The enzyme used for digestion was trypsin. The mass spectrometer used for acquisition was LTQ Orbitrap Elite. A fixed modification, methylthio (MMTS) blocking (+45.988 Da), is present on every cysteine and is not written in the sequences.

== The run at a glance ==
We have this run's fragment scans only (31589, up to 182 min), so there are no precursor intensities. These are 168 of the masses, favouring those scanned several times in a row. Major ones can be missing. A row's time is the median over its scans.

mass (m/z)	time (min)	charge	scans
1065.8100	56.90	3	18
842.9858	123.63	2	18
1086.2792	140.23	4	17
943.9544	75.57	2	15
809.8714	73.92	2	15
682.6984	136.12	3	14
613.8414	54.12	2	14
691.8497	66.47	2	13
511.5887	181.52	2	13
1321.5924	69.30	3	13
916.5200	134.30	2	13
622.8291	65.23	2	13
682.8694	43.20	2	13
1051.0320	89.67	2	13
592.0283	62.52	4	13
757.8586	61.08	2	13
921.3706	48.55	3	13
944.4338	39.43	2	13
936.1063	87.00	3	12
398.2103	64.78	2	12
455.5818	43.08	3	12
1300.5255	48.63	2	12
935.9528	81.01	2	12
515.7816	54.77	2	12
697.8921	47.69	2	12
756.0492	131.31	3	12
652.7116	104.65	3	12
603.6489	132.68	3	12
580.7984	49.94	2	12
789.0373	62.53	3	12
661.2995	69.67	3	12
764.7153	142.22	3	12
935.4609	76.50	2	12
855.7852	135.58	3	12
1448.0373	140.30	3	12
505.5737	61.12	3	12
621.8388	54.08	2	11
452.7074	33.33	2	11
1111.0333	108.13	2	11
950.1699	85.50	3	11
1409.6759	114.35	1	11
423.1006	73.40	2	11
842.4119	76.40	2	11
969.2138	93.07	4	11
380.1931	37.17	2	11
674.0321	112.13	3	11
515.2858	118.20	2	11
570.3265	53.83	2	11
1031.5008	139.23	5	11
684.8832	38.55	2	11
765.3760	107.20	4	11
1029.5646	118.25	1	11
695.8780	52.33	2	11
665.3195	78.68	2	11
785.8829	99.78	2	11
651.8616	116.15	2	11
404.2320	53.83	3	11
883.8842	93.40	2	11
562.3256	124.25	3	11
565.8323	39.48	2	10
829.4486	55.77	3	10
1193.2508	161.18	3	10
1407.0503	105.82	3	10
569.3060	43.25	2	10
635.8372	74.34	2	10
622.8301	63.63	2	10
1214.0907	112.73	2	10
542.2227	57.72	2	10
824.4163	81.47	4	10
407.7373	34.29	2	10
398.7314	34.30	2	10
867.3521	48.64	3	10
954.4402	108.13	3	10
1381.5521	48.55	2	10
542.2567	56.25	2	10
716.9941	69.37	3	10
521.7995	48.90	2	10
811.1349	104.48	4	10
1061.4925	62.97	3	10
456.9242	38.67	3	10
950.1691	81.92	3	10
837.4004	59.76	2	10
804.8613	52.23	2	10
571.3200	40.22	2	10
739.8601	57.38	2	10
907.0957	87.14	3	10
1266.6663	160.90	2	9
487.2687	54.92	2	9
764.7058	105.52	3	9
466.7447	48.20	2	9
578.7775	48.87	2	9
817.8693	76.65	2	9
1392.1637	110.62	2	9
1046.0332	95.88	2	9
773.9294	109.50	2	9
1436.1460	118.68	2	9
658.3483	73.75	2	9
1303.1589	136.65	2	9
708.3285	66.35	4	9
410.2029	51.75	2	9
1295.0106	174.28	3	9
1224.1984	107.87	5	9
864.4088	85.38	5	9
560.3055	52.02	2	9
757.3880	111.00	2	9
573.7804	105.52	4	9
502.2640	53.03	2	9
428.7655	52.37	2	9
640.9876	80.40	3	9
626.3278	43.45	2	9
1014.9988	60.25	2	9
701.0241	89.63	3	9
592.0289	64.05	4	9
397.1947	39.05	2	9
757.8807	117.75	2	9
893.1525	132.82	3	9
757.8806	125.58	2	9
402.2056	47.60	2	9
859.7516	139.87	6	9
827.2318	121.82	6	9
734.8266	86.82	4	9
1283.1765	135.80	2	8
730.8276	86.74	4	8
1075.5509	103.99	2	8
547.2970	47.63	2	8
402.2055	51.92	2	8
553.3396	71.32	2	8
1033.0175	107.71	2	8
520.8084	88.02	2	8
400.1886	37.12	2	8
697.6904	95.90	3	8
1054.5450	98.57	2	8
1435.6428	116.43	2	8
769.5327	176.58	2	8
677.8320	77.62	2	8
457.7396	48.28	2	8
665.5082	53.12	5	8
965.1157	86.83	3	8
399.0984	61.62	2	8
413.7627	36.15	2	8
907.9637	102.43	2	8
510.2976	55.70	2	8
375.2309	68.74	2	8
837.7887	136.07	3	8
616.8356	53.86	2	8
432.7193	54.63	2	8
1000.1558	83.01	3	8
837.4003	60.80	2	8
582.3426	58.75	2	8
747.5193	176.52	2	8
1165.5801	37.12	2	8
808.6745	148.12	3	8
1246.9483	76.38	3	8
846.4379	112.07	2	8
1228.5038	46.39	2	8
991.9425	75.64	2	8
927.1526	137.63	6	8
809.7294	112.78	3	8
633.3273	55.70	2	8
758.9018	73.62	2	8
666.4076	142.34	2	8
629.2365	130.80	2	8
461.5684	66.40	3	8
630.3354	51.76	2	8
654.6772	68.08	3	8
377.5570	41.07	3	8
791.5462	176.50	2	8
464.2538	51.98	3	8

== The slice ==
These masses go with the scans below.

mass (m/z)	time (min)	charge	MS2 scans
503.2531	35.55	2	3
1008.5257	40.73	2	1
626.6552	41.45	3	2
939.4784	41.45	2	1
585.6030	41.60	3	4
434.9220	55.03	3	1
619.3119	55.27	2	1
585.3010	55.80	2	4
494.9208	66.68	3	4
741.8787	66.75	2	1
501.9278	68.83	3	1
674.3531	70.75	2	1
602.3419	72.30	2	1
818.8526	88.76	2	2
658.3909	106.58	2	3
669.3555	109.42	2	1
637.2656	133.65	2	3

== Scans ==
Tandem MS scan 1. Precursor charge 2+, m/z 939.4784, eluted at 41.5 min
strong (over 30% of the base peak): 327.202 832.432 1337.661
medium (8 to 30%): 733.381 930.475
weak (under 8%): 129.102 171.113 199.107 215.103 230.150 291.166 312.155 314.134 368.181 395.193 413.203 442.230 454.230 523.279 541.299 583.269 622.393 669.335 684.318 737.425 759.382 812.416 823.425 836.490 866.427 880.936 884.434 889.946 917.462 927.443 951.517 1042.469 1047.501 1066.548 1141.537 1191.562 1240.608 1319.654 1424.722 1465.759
First choice: VDPTKPVVDDKTEYGSK
How sure: 99%
Alternative assignments: none
Fragment matches: 291.17: y3+, 454.23: y4+, 583.27: y5+, 684.32: y6+, 812.42: y7+, 927.44: y8+, 1042.47: y9+, 1141.54: y10+, 1240.61: y11+, 1337.66: y12+, 669.34: y12++, 1465.76: y13+, 733.38: y13++, 832.43: y15++, 889.95: y16++, 215.10: b2+, 312.16: b3+, 413.20: b4+, 541.30: b5+, 737.43: b7+, 836.49: b8+, 951.52: b9+, 1066.55: b10+, 1424.72: b13+, 866.43: b16++, 129.10: y1-H2O+, 1319.65: y12-H2O+, 823.43: y15-H2O++, 880.94: y16-H2O++, 395.19: b4-H2O+, 930.48: precursor-H2O++, 171.11: int. PT-CO, 199.11: int. PT, 230.15: int. TK, 314.13: int. DPT, 327.20: int. PTK, 442.23: int. DPTK, 622.39: int. PTKPVV

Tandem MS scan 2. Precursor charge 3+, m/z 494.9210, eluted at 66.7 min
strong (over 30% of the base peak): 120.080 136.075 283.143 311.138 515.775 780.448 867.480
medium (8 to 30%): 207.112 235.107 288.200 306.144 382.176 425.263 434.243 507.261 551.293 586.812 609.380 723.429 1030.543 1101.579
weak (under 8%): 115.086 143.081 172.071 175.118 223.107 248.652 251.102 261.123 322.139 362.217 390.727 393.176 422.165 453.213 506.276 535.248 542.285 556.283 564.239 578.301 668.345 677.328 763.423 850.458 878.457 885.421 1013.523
First choice: FYAAYSGNIAHLR
How sure: 99%
Alternative assignments: none
Fragment matches: 175.12: y1+, 288.20: y2+, 425.26: y3+, 248.65: y4++, 609.38: y5+, 723.43: y6+, 362.22: y6++, 780.45: y7+, 390.73: y7++, 867.48: y8+, 434.24: y8++, 1030.54: y9+, 515.78: y9++, 1101.58: y10+, 551.29: y10++, 586.81: y11++, 668.35: y12++, 311.14: b2+, 382.18: b3+, 453.21: b4+, 763.42: y7-NH3+, 850.46: y8-NH3+, 1013.52: y9-NH3+, 507.26: y9-NH3++, 542.29: y10-H2O++, 578.30: y11-NH3++, 283.14: a2+, 115.09: int. AA-CO, 143.08: int. AA, 172.07: int. GN, 207.11: int. YA-CO, 223.11: int. YS-CO, 235.11: int. YA, 251.10: int. YS, 306.14: int. YAA, 322.14: int. AYS, 393.18: int. AAYS, 422.17: int. YSGN, 120.08: imm F, 136.08: imm Y

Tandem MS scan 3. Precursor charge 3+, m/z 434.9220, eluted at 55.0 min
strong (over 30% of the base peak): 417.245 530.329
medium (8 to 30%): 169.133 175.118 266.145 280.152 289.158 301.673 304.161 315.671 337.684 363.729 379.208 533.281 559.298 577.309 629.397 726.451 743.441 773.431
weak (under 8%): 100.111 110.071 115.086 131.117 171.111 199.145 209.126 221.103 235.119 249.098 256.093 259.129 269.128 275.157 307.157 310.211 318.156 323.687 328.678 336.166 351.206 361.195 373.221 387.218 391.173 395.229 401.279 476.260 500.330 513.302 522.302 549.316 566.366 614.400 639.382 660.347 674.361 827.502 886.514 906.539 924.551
First choice: LQHPTPVLLER
How sure: 99%
Alternative assignments: none
Fragment matches: 175.12: y1+, 304.16: y2+, 417.25: y3+, 209.13: y3++, 530.33: y4+, 629.40: y5+, 726.45: y6+, 363.73: y6++, 827.50: y7+, 924.55: y8+, 379.21: b3+, 476.26: b4+, 577.31: b5+, 289.16: b5++, 674.36: b6+, 337.68: b6++, 773.43: b7+, 387.22: b7++, 886.51: b8+, 513.30: y4-NH3+, 906.54: y8-H2O+, 522.30: y9-H2O++, 361.20: b3-H2O+, 559.30: b5-H2O+, 280.15: b5-H2O++, 328.68: b6-H2O++, 549.32: a5+, 235.12: int. HP, 310.21: int. PVL, 318.16: int. HPT-H2O, 336.17: int. HPT, 395.23: int. PTPV, 110.07: imm H

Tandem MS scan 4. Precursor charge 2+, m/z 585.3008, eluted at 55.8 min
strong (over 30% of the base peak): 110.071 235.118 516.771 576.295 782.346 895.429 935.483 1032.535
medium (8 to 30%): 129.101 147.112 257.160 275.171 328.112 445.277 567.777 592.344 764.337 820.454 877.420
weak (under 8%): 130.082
First choice: HPDDIFGLQK
How sure: 99%
Alternative assignments: none
Fragment matches: 147.11: y1+, 275.17: y2+, 445.28: y4+, 592.34: y5+, 820.45: y7+, 935.48: y8+, 1032.54: y9+, 516.77: y9++, 235.12: b2+, 782.35: b7+, 895.43: b8+, 129.10: y1-H2O+, 257.16: y2-H2O+, 764.34: b7-H2O+, 877.42: b8-H2O+, 576.30: precursor-H2O++, 328.11: int. PDD, 110.07: imm H

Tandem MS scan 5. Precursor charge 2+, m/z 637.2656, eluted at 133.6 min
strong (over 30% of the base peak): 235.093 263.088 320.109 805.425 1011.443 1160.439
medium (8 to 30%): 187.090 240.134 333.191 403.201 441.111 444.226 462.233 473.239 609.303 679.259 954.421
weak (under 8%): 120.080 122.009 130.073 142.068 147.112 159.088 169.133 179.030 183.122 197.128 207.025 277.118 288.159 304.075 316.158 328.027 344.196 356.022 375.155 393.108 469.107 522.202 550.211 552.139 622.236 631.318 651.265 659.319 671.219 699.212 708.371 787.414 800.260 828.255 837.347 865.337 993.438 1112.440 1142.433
First choice: ICGCPVFEWK
How sure: 99%
Alternative assignments: none
Fragment matches: 147.11: y1+, 333.19: y2+, 462.23: y3+, 609.30: y4+, 708.37: y5+, 805.43: y6+, 954.42: y7+, 1011.44: y8+, 1160.44: y9+, 263.09: b2+, 320.11: b3+, 469.11: b4+, 444.23: y3-H2O+, 787.41: y6-H2O+, 993.44: y8-H2O+, 1142.43: y9-H2O+, 235.09: a2+, 441.11: a4+, 169.13: int. PV-CO, 179.03: int. CG-CO, 197.13: int. PV, 207.03: int. CG, 277.12: int. FE, 344.20: int. PVF, 356.02: int. CGC, 473.24: int. PVFE, 659.32: int. PVFEW, 120.08: imm F

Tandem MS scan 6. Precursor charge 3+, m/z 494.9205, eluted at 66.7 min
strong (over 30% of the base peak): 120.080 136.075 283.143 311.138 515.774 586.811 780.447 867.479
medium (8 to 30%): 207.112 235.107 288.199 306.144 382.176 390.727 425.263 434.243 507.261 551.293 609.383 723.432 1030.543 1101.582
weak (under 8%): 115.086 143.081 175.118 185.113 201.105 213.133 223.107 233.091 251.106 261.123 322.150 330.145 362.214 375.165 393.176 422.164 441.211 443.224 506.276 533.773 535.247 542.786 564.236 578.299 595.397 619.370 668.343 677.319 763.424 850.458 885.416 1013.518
Same precursor as scan 2 and at about the same time. Recurring here: scan 2's y8+, y8++, y9+, y9++, y10+, y10++, y11++ and y12++.
First choice: FYAAYSGNIAHLR
How sure: 99%
Alternative assignments: none
Fragment matches: 175.12: y1+, 288.20: y2+, 425.26: y3+, 213.13: y3++, 609.38: y5+, 723.43: y6+, 362.21: y6++, 780.45: y7+, 390.73: y7++, 867.48: y8+, 434.24: y8++, 1030.54: y9+, 515.77: y9++, 1101.58: y10+, 551.29: y10++, 586.81: y11++, 668.34: y12++, 311.14: b2+, 382.18: b3+, 763.42: y7-NH3+, 850.46: y8-NH3+, 1013.52: y9-NH3+, 507.26: y9-NH3++, 578.30: y11-NH3++, 283.14: a2+, 115.09: int. AA-CO, 143.08: int. AA, 207.11: int. YA-CO, 235.11: int. YA, 306.14: int. YAA, 393.18: int. AAYS, 422.16: int. YSGN, 120.08: imm F, 136.08: imm Y

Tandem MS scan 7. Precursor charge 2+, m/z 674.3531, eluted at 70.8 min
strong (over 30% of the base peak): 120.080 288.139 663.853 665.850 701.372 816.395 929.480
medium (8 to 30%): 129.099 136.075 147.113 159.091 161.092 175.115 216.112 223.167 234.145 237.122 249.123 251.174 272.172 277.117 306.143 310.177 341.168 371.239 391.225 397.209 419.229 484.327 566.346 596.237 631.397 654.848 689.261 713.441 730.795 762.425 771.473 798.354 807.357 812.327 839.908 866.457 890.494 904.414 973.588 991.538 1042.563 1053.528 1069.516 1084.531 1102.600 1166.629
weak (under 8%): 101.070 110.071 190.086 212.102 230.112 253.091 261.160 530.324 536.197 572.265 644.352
First choice: GTFLIDGNQNLR
How sure: 90%
Alternative assignments: none
Fragment matches: 644.35: y5+, 701.37: y6+, 816.40: y7+, 929.48: y8+, 1042.56: y9+, 306.14: b3+, 419.23: b4+, 101.07: imm Q, 120.08: imm F

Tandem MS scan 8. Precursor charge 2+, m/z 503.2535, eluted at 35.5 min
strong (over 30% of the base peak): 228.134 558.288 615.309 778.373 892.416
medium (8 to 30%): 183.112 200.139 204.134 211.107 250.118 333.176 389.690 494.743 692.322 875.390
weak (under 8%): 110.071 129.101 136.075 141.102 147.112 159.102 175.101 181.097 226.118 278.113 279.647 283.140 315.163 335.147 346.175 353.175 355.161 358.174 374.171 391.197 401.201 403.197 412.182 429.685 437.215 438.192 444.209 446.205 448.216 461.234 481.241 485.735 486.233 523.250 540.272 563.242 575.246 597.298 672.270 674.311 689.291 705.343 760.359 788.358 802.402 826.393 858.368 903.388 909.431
First choice: INYGPQEGK
How sure: 99%
Alternative assignments: none
Fragment matches: 147.11: y1+, 204.13: y2+, 333.18: y3+, 461.23: y4+, 558.29: y5+, 279.65: y5++, 615.31: y6+, 778.37: y7+, 389.69: y7++, 892.42: y8+, 228.13: b2+, 391.20: b3+, 448.22: b4+, 129.10: y1-H2O+, 315.16: y3-H2O+, 444.21: y4-NH3+, 540.27: y5-H2O+, 597.30: y6-H2O+, 760.36: y7-H2O+, 875.39: y8-NH3+, 211.11: b2-NH3+, 374.17: b3-NH3+, 200.14: a2+, 494.74: precursor-NH3++, 226.12: int. PQ, 250.12: int. NY-CO, 278.11: int. NY, 283.14: int. GPQ, 355.16: int. PQE, 412.18: int. GPQE, 446.21: int. YGPQ, 136.08: imm Y

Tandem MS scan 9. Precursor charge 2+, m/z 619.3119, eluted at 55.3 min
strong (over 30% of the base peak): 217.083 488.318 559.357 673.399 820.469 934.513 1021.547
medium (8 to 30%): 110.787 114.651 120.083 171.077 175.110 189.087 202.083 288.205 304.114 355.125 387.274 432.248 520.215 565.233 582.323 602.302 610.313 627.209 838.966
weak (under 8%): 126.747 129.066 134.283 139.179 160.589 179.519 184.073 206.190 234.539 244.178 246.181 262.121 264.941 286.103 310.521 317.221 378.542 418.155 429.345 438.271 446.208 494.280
First choice: TDSNFNATVLR
How sure: 99%
Alternative assignments: none
Fragment matches: 288.21: y2+, 387.27: y3+, 488.32: y4+, 559.36: y5+, 673.40: y6+, 820.47: y7+, 934.51: y8+, 1021.55: y9+, 217.08: b2+, 304.11: b3+, 418.16: b4+, 565.23: b5+, 286.10: b3-H2O+, 189.09: a2+, 610.31: precursor-H2O++, 184.07: int. SN-H2O, 202.08: int. SN, 262.12: int. NF, 120.08: imm F

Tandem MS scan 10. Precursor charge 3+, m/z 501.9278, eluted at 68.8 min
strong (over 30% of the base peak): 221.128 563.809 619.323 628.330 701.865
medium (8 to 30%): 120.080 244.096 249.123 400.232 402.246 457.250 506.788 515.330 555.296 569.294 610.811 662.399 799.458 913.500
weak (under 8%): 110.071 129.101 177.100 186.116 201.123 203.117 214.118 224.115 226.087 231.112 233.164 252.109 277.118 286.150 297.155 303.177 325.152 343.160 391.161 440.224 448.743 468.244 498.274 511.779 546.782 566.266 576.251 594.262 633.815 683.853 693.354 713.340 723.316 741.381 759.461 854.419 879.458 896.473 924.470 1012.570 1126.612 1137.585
First choice: TFENVNHFLVQR
How sure: 99%
Alternative assignments: none
Fragment matches: 303.18: y2+, 402.25: y3+, 515.33: y4+, 662.40: y5+, 799.46: y6+, 400.23: y6++, 913.50: y7+, 457.25: y7++, 1012.57: y8+, 506.79: y8++, 1126.61: y9+, 563.81: y9++, 628.33: y10++, 701.87: y11++, 468.24: y11+++, 249.12: b2+, 286.15: y2-NH3+, 896.47: y7-NH3+, 448.74: y7-NH3++, 498.27: y8-NH3++, 555.30: y9-NH3++, 619.32: y10-H2O++, 693.35: y11-NH3++, 231.11: b2-H2O+, 221.13: a2+, 214.12: int. NV, 224.12: int. NH-CO, 252.11: int. NH, 277.12: int. FE, 325.15: int. ENV-H2O, 343.16: int. ENV, 391.16: int. FEN, 110.07: imm H, 120.08: imm F

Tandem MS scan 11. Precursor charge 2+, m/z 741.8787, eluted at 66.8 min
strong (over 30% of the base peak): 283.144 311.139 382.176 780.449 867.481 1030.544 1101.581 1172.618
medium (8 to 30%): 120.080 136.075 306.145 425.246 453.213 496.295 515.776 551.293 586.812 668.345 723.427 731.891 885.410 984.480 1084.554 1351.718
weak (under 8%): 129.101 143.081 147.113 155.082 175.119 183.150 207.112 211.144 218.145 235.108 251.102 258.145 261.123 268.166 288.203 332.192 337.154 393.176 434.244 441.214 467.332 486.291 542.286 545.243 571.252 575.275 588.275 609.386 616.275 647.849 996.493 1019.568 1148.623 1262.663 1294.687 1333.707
The same neutral mass as scan 2, in a different charge state and at about the same time. Shared peaks include that scan's y8+, y8++, y9+, y9++, y10+, y10++, y11++ and y12++.
First choice: FYAAYSGNIAHLR
How sure: 99%
Alternative assignments: none
Fragment matches: 175.12: y1+, 288.20: y2+, 496.30: y4+, 609.39: y5+, 723.43: y6+, 780.45: y7+, 867.48: y8+, 434.24: y8++, 1030.54: y9+, 515.78: y9++, 1101.58: y10+, 551.29: y10++, 1172.62: y11+, 586.81: y11++, 668.35: y12++, 311.14: b2+, 382.18: b3+, 453.21: b4+, 616.28: b5+, 1084.55: y10-NH3+, 542.29: y10-H2O++, 283.14: a2+, 143.08: int. AA, 207.11: int. YA-CO, 235.11: int. YA, 251.10: int. YS, 306.15: int. YAA, 393.18: int. AAYS, 120.08: imm F, 136.08: imm Y

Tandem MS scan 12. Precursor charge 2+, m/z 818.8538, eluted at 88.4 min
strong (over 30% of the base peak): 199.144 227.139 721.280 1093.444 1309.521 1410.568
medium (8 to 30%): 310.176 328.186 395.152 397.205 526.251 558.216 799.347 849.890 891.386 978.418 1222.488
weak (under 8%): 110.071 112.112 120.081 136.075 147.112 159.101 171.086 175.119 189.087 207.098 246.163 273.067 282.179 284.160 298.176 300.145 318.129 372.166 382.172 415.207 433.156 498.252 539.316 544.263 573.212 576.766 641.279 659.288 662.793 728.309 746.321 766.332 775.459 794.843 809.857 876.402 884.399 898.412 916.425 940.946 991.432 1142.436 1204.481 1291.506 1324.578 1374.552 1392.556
First choice: (+26)-SLTSEDSAVYYCAR
How sure: 60%
Alternative assignments: none
Fragment matches: 175.12: y1+, 395.15: y3+, 558.22: y4+, 721.28: y5+, 891.39: y7+, 978.42: y8+, 1093.44: y9+, 1222.49: y10+, 1309.52: y11+, 1410.57: y12+, 227.14: b2+, 328.19: b3+, 544.26: b5+, 659.29: b6+, 746.32: b7+, 916.43: b9+, 1204.48: y10-H2O+, 1291.51: y11-H2O+, 1392.56: y12-H2O+, 310.18: b3-H2O+, 397.21: b4-H2O+, 526.25: b5-H2O+, 641.28: b6-H2O+, 728.31: b7-H2O+, 799.35: b8-H2O+, 898.41: b9-H2O+, 199.14: a2+, 189.09: int. TS, 318.13: int. TSE, 433.16: int. TSED, 136.08: imm Y

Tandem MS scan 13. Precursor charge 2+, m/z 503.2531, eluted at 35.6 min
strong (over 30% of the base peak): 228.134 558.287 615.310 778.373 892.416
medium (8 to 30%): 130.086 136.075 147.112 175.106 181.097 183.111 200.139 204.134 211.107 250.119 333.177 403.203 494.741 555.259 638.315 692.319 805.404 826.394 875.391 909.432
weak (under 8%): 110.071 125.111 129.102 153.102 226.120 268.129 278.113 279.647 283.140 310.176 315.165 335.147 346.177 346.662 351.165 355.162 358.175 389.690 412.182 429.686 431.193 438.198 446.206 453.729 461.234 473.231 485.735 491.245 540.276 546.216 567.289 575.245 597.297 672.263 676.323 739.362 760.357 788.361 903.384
The same precursor as scan 8 and at about the same time. The peaks in common include that scan's y3+, y4+, y5+, y5++, y6+, y7+, y7++ and y8+.
First choice: INYGPQEGK
How sure: 99%
Alternative assignments: none
Fragment matches: 147.11: y1+, 204.13: y2+, 333.18: y3+, 461.23: y4+, 558.29: y5+, 279.65: y5++, 615.31: y6+, 778.37: y7+, 389.69: y7++, 892.42: y8+, 228.13: b2+, 129.10: y1-H2O+, 130.09: y1-NH3+, 315.17: y3-H2O+, 540.28: y5-H2O+, 597.30: y6-H2O+, 760.36: y7-H2O+, 875.39: y8-NH3+, 438.20: y8-NH3++, 211.11: b2-NH3+, 431.19: b4-NH3+, 200.14: a2+, 494.74: precursor-NH3++, 226.12: int. PQ, 250.12: int. NY-CO, 278.11: int. NY, 283.14: int. GPQ, 355.16: int. PQE, 412.18: int. GPQE, 446.21: int. YGPQ, 136.08: imm Y

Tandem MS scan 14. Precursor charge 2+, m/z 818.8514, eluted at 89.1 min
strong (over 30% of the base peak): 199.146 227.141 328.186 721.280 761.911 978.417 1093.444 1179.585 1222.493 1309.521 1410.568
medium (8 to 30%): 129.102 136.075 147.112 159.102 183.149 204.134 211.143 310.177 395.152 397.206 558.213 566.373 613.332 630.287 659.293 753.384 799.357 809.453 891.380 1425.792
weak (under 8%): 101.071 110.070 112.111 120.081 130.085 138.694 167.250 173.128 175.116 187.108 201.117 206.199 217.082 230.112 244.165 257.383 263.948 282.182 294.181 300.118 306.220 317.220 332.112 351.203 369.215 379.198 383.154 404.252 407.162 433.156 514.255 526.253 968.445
First choice: (+26)-SLTSEDSAVYYCAR
How sure: 65%
Alternative assignments: none
Fragment matches: 175.12: y1+, 395.15: y3+, 558.21: y4+, 721.28: y5+, 891.38: y7+, 978.42: y8+, 1093.44: y9+, 1222.49: y10+, 1309.52: y11+, 1410.57: y12+, 227.14: b2+, 328.19: b3+, 659.29: b6+, 310.18: b3-H2O+, 397.21: b4-H2O+, 526.25: b5-H2O+, 799.36: b8-H2O+, 199.15: a2+, 217.08: int. SE, 332.11: int. SED, 433.16: int. TSED, 136.08: imm Y

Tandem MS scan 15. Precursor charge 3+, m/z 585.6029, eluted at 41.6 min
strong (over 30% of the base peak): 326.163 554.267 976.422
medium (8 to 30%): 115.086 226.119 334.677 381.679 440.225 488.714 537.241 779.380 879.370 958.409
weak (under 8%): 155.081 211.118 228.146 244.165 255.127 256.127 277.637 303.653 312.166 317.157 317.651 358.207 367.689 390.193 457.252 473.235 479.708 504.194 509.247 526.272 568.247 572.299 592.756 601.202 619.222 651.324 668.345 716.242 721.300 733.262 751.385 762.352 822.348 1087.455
First choice: ARPDNPQPGTCVDNPK
How sure: 99%
Alternative assignments: none
Fragment matches: 244.17: y2+, 358.21: y3+, 473.24: y4+, 572.30: y5+, 721.30: y6+, 822.35: y7+, 879.37: y8+, 976.42: y9+, 488.71: y9++, 228.15: b2+, 440.23: b4+, 554.27: b5+, 277.64: b5++, 651.32: b6+, 326.16: b6++, 779.38: b7+, 390.19: b7++, 958.41: y9-H2O+, 479.71: y9-H2O++, 1087.46: y10-NH3+, 592.76: y11-NH3++, 211.12: b2-NH3+, 537.24: b5-NH3+, 317.16: b6-H2O++, 317.65: b6-NH3++, 762.35: b7-NH3+, 381.68: b7-NH3++, 526.27: a5+, 751.39: a7+, 155.08: int. PG, 226.12: int. PQ, 256.13: int. PGT, 504.19: int. PGTCV, 619.22: int. PGTCVD

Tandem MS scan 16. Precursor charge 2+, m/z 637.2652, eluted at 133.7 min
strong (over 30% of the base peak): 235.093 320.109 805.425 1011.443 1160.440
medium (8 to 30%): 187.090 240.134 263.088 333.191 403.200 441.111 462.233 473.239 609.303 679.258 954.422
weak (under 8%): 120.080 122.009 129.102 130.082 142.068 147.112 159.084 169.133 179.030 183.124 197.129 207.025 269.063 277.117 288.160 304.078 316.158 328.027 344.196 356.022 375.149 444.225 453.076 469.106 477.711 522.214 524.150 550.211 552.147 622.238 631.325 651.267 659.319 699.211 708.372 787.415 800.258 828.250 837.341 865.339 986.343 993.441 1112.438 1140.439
Same precursor as scan 5 and at about the same time. Recurring here: scan 5's y2+, y3+, y4+, y5+, y6+, y7+, y8+ and y9+.
First choice: ICGCPVFEWK
How sure: 99%
Alternative assignments: none
Fragment matches: 147.11: y1+, 333.19: y2+, 462.23: y3+, 609.30: y4+, 708.37: y5+, 805.43: y6+, 954.42: y7+, 477.71: y7++, 1011.44: y8+, 1160.44: y9+, 263.09: b2+, 320.11: b3+, 469.11: b4+, 129.10: y1-H2O+, 444.23: y3-H2O+, 787.42: y6-H2O+, 993.44: y8-H2O+, 235.09: a2+, 441.11: a4+, 169.13: int. PV-CO, 179.03: int. CG-CO, 197.13: int. PV, 207.03: int. CG, 277.12: int. FE, 304.08: int. GCP, 344.20: int. PVF, 356.02: int. CGC, 453.08: int. CGCP, 473.24: int. PVFE, 659.32: int. PVFEW, 120.08: imm F

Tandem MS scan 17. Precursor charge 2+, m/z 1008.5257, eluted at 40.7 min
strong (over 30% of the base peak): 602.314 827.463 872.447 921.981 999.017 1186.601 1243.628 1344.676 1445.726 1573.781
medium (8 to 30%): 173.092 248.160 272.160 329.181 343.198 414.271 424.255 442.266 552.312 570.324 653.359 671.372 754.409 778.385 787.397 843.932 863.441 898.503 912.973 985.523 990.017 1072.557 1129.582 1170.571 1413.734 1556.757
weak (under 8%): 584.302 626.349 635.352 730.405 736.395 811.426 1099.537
First choice: TAVGLQTTGGGSSAPKPQETK isolated at M+1
How sure: 99%
Alternative assignments: none
Fragment matches: 248.16: y2+, 602.31: y5+, 730.41: y6+, 827.46: y7+, 898.50: y8+, 985.52: y9+, 1072.56: y10+, 1129.58: y11+, 1186.60: y12+, 1243.63: y13+, 1344.68: y14+, 1445.73: y15+, 1573.78: y16+, 787.40: y16++, 843.93: y17++, 872.45: y18++, 921.98: y19++, 173.09: b2+, 272.16: b3+, 329.18: b4+, 442.27: b5+, 570.32: b6+, 671.37: b7+, 1413.73: b16+, 584.30: y5-H2O+, 1556.76: y16-NH3+, 778.39: y16-H2O++, 863.44: y18-H2O++, 912.97: y19-H2O++, 424.26: b5-H2O+, 552.31: b6-H2O+, 653.36: b7-H2O+, 754.41: b8-H2O+, 811.43: b9-H2O+, 1099.54: b13-H2O+, 1170.57: b14-H2O+, 414.27: a5+, 999.02: precursor-H2O++, 343.20: int. LQT

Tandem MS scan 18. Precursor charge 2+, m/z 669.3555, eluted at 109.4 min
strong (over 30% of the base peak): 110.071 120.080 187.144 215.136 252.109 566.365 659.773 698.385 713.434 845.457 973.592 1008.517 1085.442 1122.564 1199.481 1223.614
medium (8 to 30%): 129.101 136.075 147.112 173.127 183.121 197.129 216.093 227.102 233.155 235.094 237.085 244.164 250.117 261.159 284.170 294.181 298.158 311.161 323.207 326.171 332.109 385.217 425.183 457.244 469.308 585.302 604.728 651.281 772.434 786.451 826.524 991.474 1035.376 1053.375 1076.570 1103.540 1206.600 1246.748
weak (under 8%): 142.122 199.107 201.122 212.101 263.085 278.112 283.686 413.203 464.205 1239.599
First choice: ITNYFIQYFK isolated at M+1
How sure: 90%
Alternative assignments: none
Fragment matches: 147.11: y1+, 294.18: y2+, 457.24: y3+, 585.30: y4+, 698.39: y5+, 845.46: y6+, 1008.52: y7+, 1122.56: y8+, 1223.61: y9+, 215.14: b2+, 129.10: y1-H2O+, 197.13: b2-H2O+, 187.14: a2+, 425.18: int. NYF, 120.08: imm F, 136.08: imm Y

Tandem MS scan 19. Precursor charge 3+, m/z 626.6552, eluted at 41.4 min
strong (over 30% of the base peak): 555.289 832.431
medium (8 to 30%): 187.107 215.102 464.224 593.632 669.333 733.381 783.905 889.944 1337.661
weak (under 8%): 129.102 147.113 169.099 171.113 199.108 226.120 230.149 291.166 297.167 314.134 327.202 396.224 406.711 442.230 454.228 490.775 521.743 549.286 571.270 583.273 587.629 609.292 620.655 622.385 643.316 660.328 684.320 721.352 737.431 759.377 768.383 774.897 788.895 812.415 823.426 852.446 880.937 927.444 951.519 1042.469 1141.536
The same neutral mass as scan 1, in a different charge state and at about the same time. The peaks in common include that scan's y8+, y9+, y10+, y12+, y12++, y13++, y15++ and y16++.
First choice: VDPTKPVVDDKTEYGSK
How sure: 99%
Alternative assignments: none
Fragment matches: 147.11: y1+, 291.17: y3+, 454.23: y4+, 583.27: y5+, 684.32: y6+, 812.42: y7+, 406.71: y7++, 927.44: y8+, 464.22: y8++, 1042.47: y9+, 521.74: y9++, 1141.54: y10+, 571.27: y10++, 1337.66: y12+, 669.33: y12++, 733.38: y13++, 783.91: y14++, 832.43: y15++, 555.29: y15+++, 889.94: y16++, 593.63: y16+++, 215.10: b2+, 951.52: b9+, 129.10: y1-H2O+, 660.33: y12-H2O++, 774.90: y14-H2O++, 823.43: y15-H2O++, 880.94: y16-H2O++, 187.11: a2+, 620.66: precursor-H2O+++, 171.11: int. PT-CO, 199.11: int. PT, 230.15: int. TK, 314.13: int. DPT, 327.20: int. PTK, 442.23: int. DPTK

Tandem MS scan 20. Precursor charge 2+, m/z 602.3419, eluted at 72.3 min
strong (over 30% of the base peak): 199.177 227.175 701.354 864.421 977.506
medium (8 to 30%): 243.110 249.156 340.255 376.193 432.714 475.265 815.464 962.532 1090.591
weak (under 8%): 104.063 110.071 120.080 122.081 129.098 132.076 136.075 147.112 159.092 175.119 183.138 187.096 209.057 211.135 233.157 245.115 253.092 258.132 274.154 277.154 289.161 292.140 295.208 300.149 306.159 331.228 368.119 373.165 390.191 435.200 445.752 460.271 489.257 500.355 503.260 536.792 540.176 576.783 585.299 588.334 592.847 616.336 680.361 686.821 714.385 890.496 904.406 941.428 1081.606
First choice: LILVM(ox)ELSNR
How sure: 99%
Alternative assignments: none
Fragment matches: 175.12: y1+, 289.16: y2+, 376.19: y3+, 864.42: y7+, 432.71: y7++, 977.51: y8+, 489.26: y8++, 1090.59: y9+, 227.18: b2+, 340.26: b3+, 701.35: y6-CH4SO+, 536.79: y9-H2O++

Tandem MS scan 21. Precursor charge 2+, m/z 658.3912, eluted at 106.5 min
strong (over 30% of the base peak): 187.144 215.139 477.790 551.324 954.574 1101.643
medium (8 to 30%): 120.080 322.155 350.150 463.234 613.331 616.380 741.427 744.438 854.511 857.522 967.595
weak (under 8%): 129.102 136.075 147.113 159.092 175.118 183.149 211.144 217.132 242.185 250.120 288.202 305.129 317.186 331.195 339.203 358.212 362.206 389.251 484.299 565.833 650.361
First choice: TIFPLQNITLR
How sure: 99%
Alternative assignments: none
Fragment matches: 175.12: y1+, 288.20: y2+, 389.25: y3+, 616.38: y5+, 744.44: y6+, 857.52: y7+, 954.57: y8+, 477.79: y8++, 1101.64: y9+, 551.32: y9++, 215.14: b2+, 362.21: b3+, 187.14: a2+, 183.15: int. PL-CO, 211.14: int. PL, 339.20: int. PLQ, 358.21: int. IFP, 120.08: imm F

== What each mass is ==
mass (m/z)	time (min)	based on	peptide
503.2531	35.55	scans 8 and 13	INYGPQEGK
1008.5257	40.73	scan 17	TAVGLQTTGGGSSAPKPQETK isolated at M+1
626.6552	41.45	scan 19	VDPTKPVVDDKTEYGSK
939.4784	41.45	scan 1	VDPTKPVVDDKTEYGSK
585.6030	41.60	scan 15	ARPDNPQPGTCVDNPK
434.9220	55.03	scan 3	LQHPTPVLLER
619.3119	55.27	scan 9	TDSNFNATVLR
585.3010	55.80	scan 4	HPDDIFGLQK
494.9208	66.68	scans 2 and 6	FYAAYSGNIAHLR
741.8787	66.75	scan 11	FYAAYSGNIAHLR
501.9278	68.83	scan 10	TFENVNHFLVQR
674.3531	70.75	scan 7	GTFLIDGNQNLR
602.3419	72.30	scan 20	LILVM(ox)ELSNR
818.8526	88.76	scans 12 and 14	(+26)-SLTSEDSAVYYCAR (uncertain)
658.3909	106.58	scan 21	TIFPLQNITLR
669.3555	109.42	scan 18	ITNYFIQYFK isolated at M+1
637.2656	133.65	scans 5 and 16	ICGCPVFEWK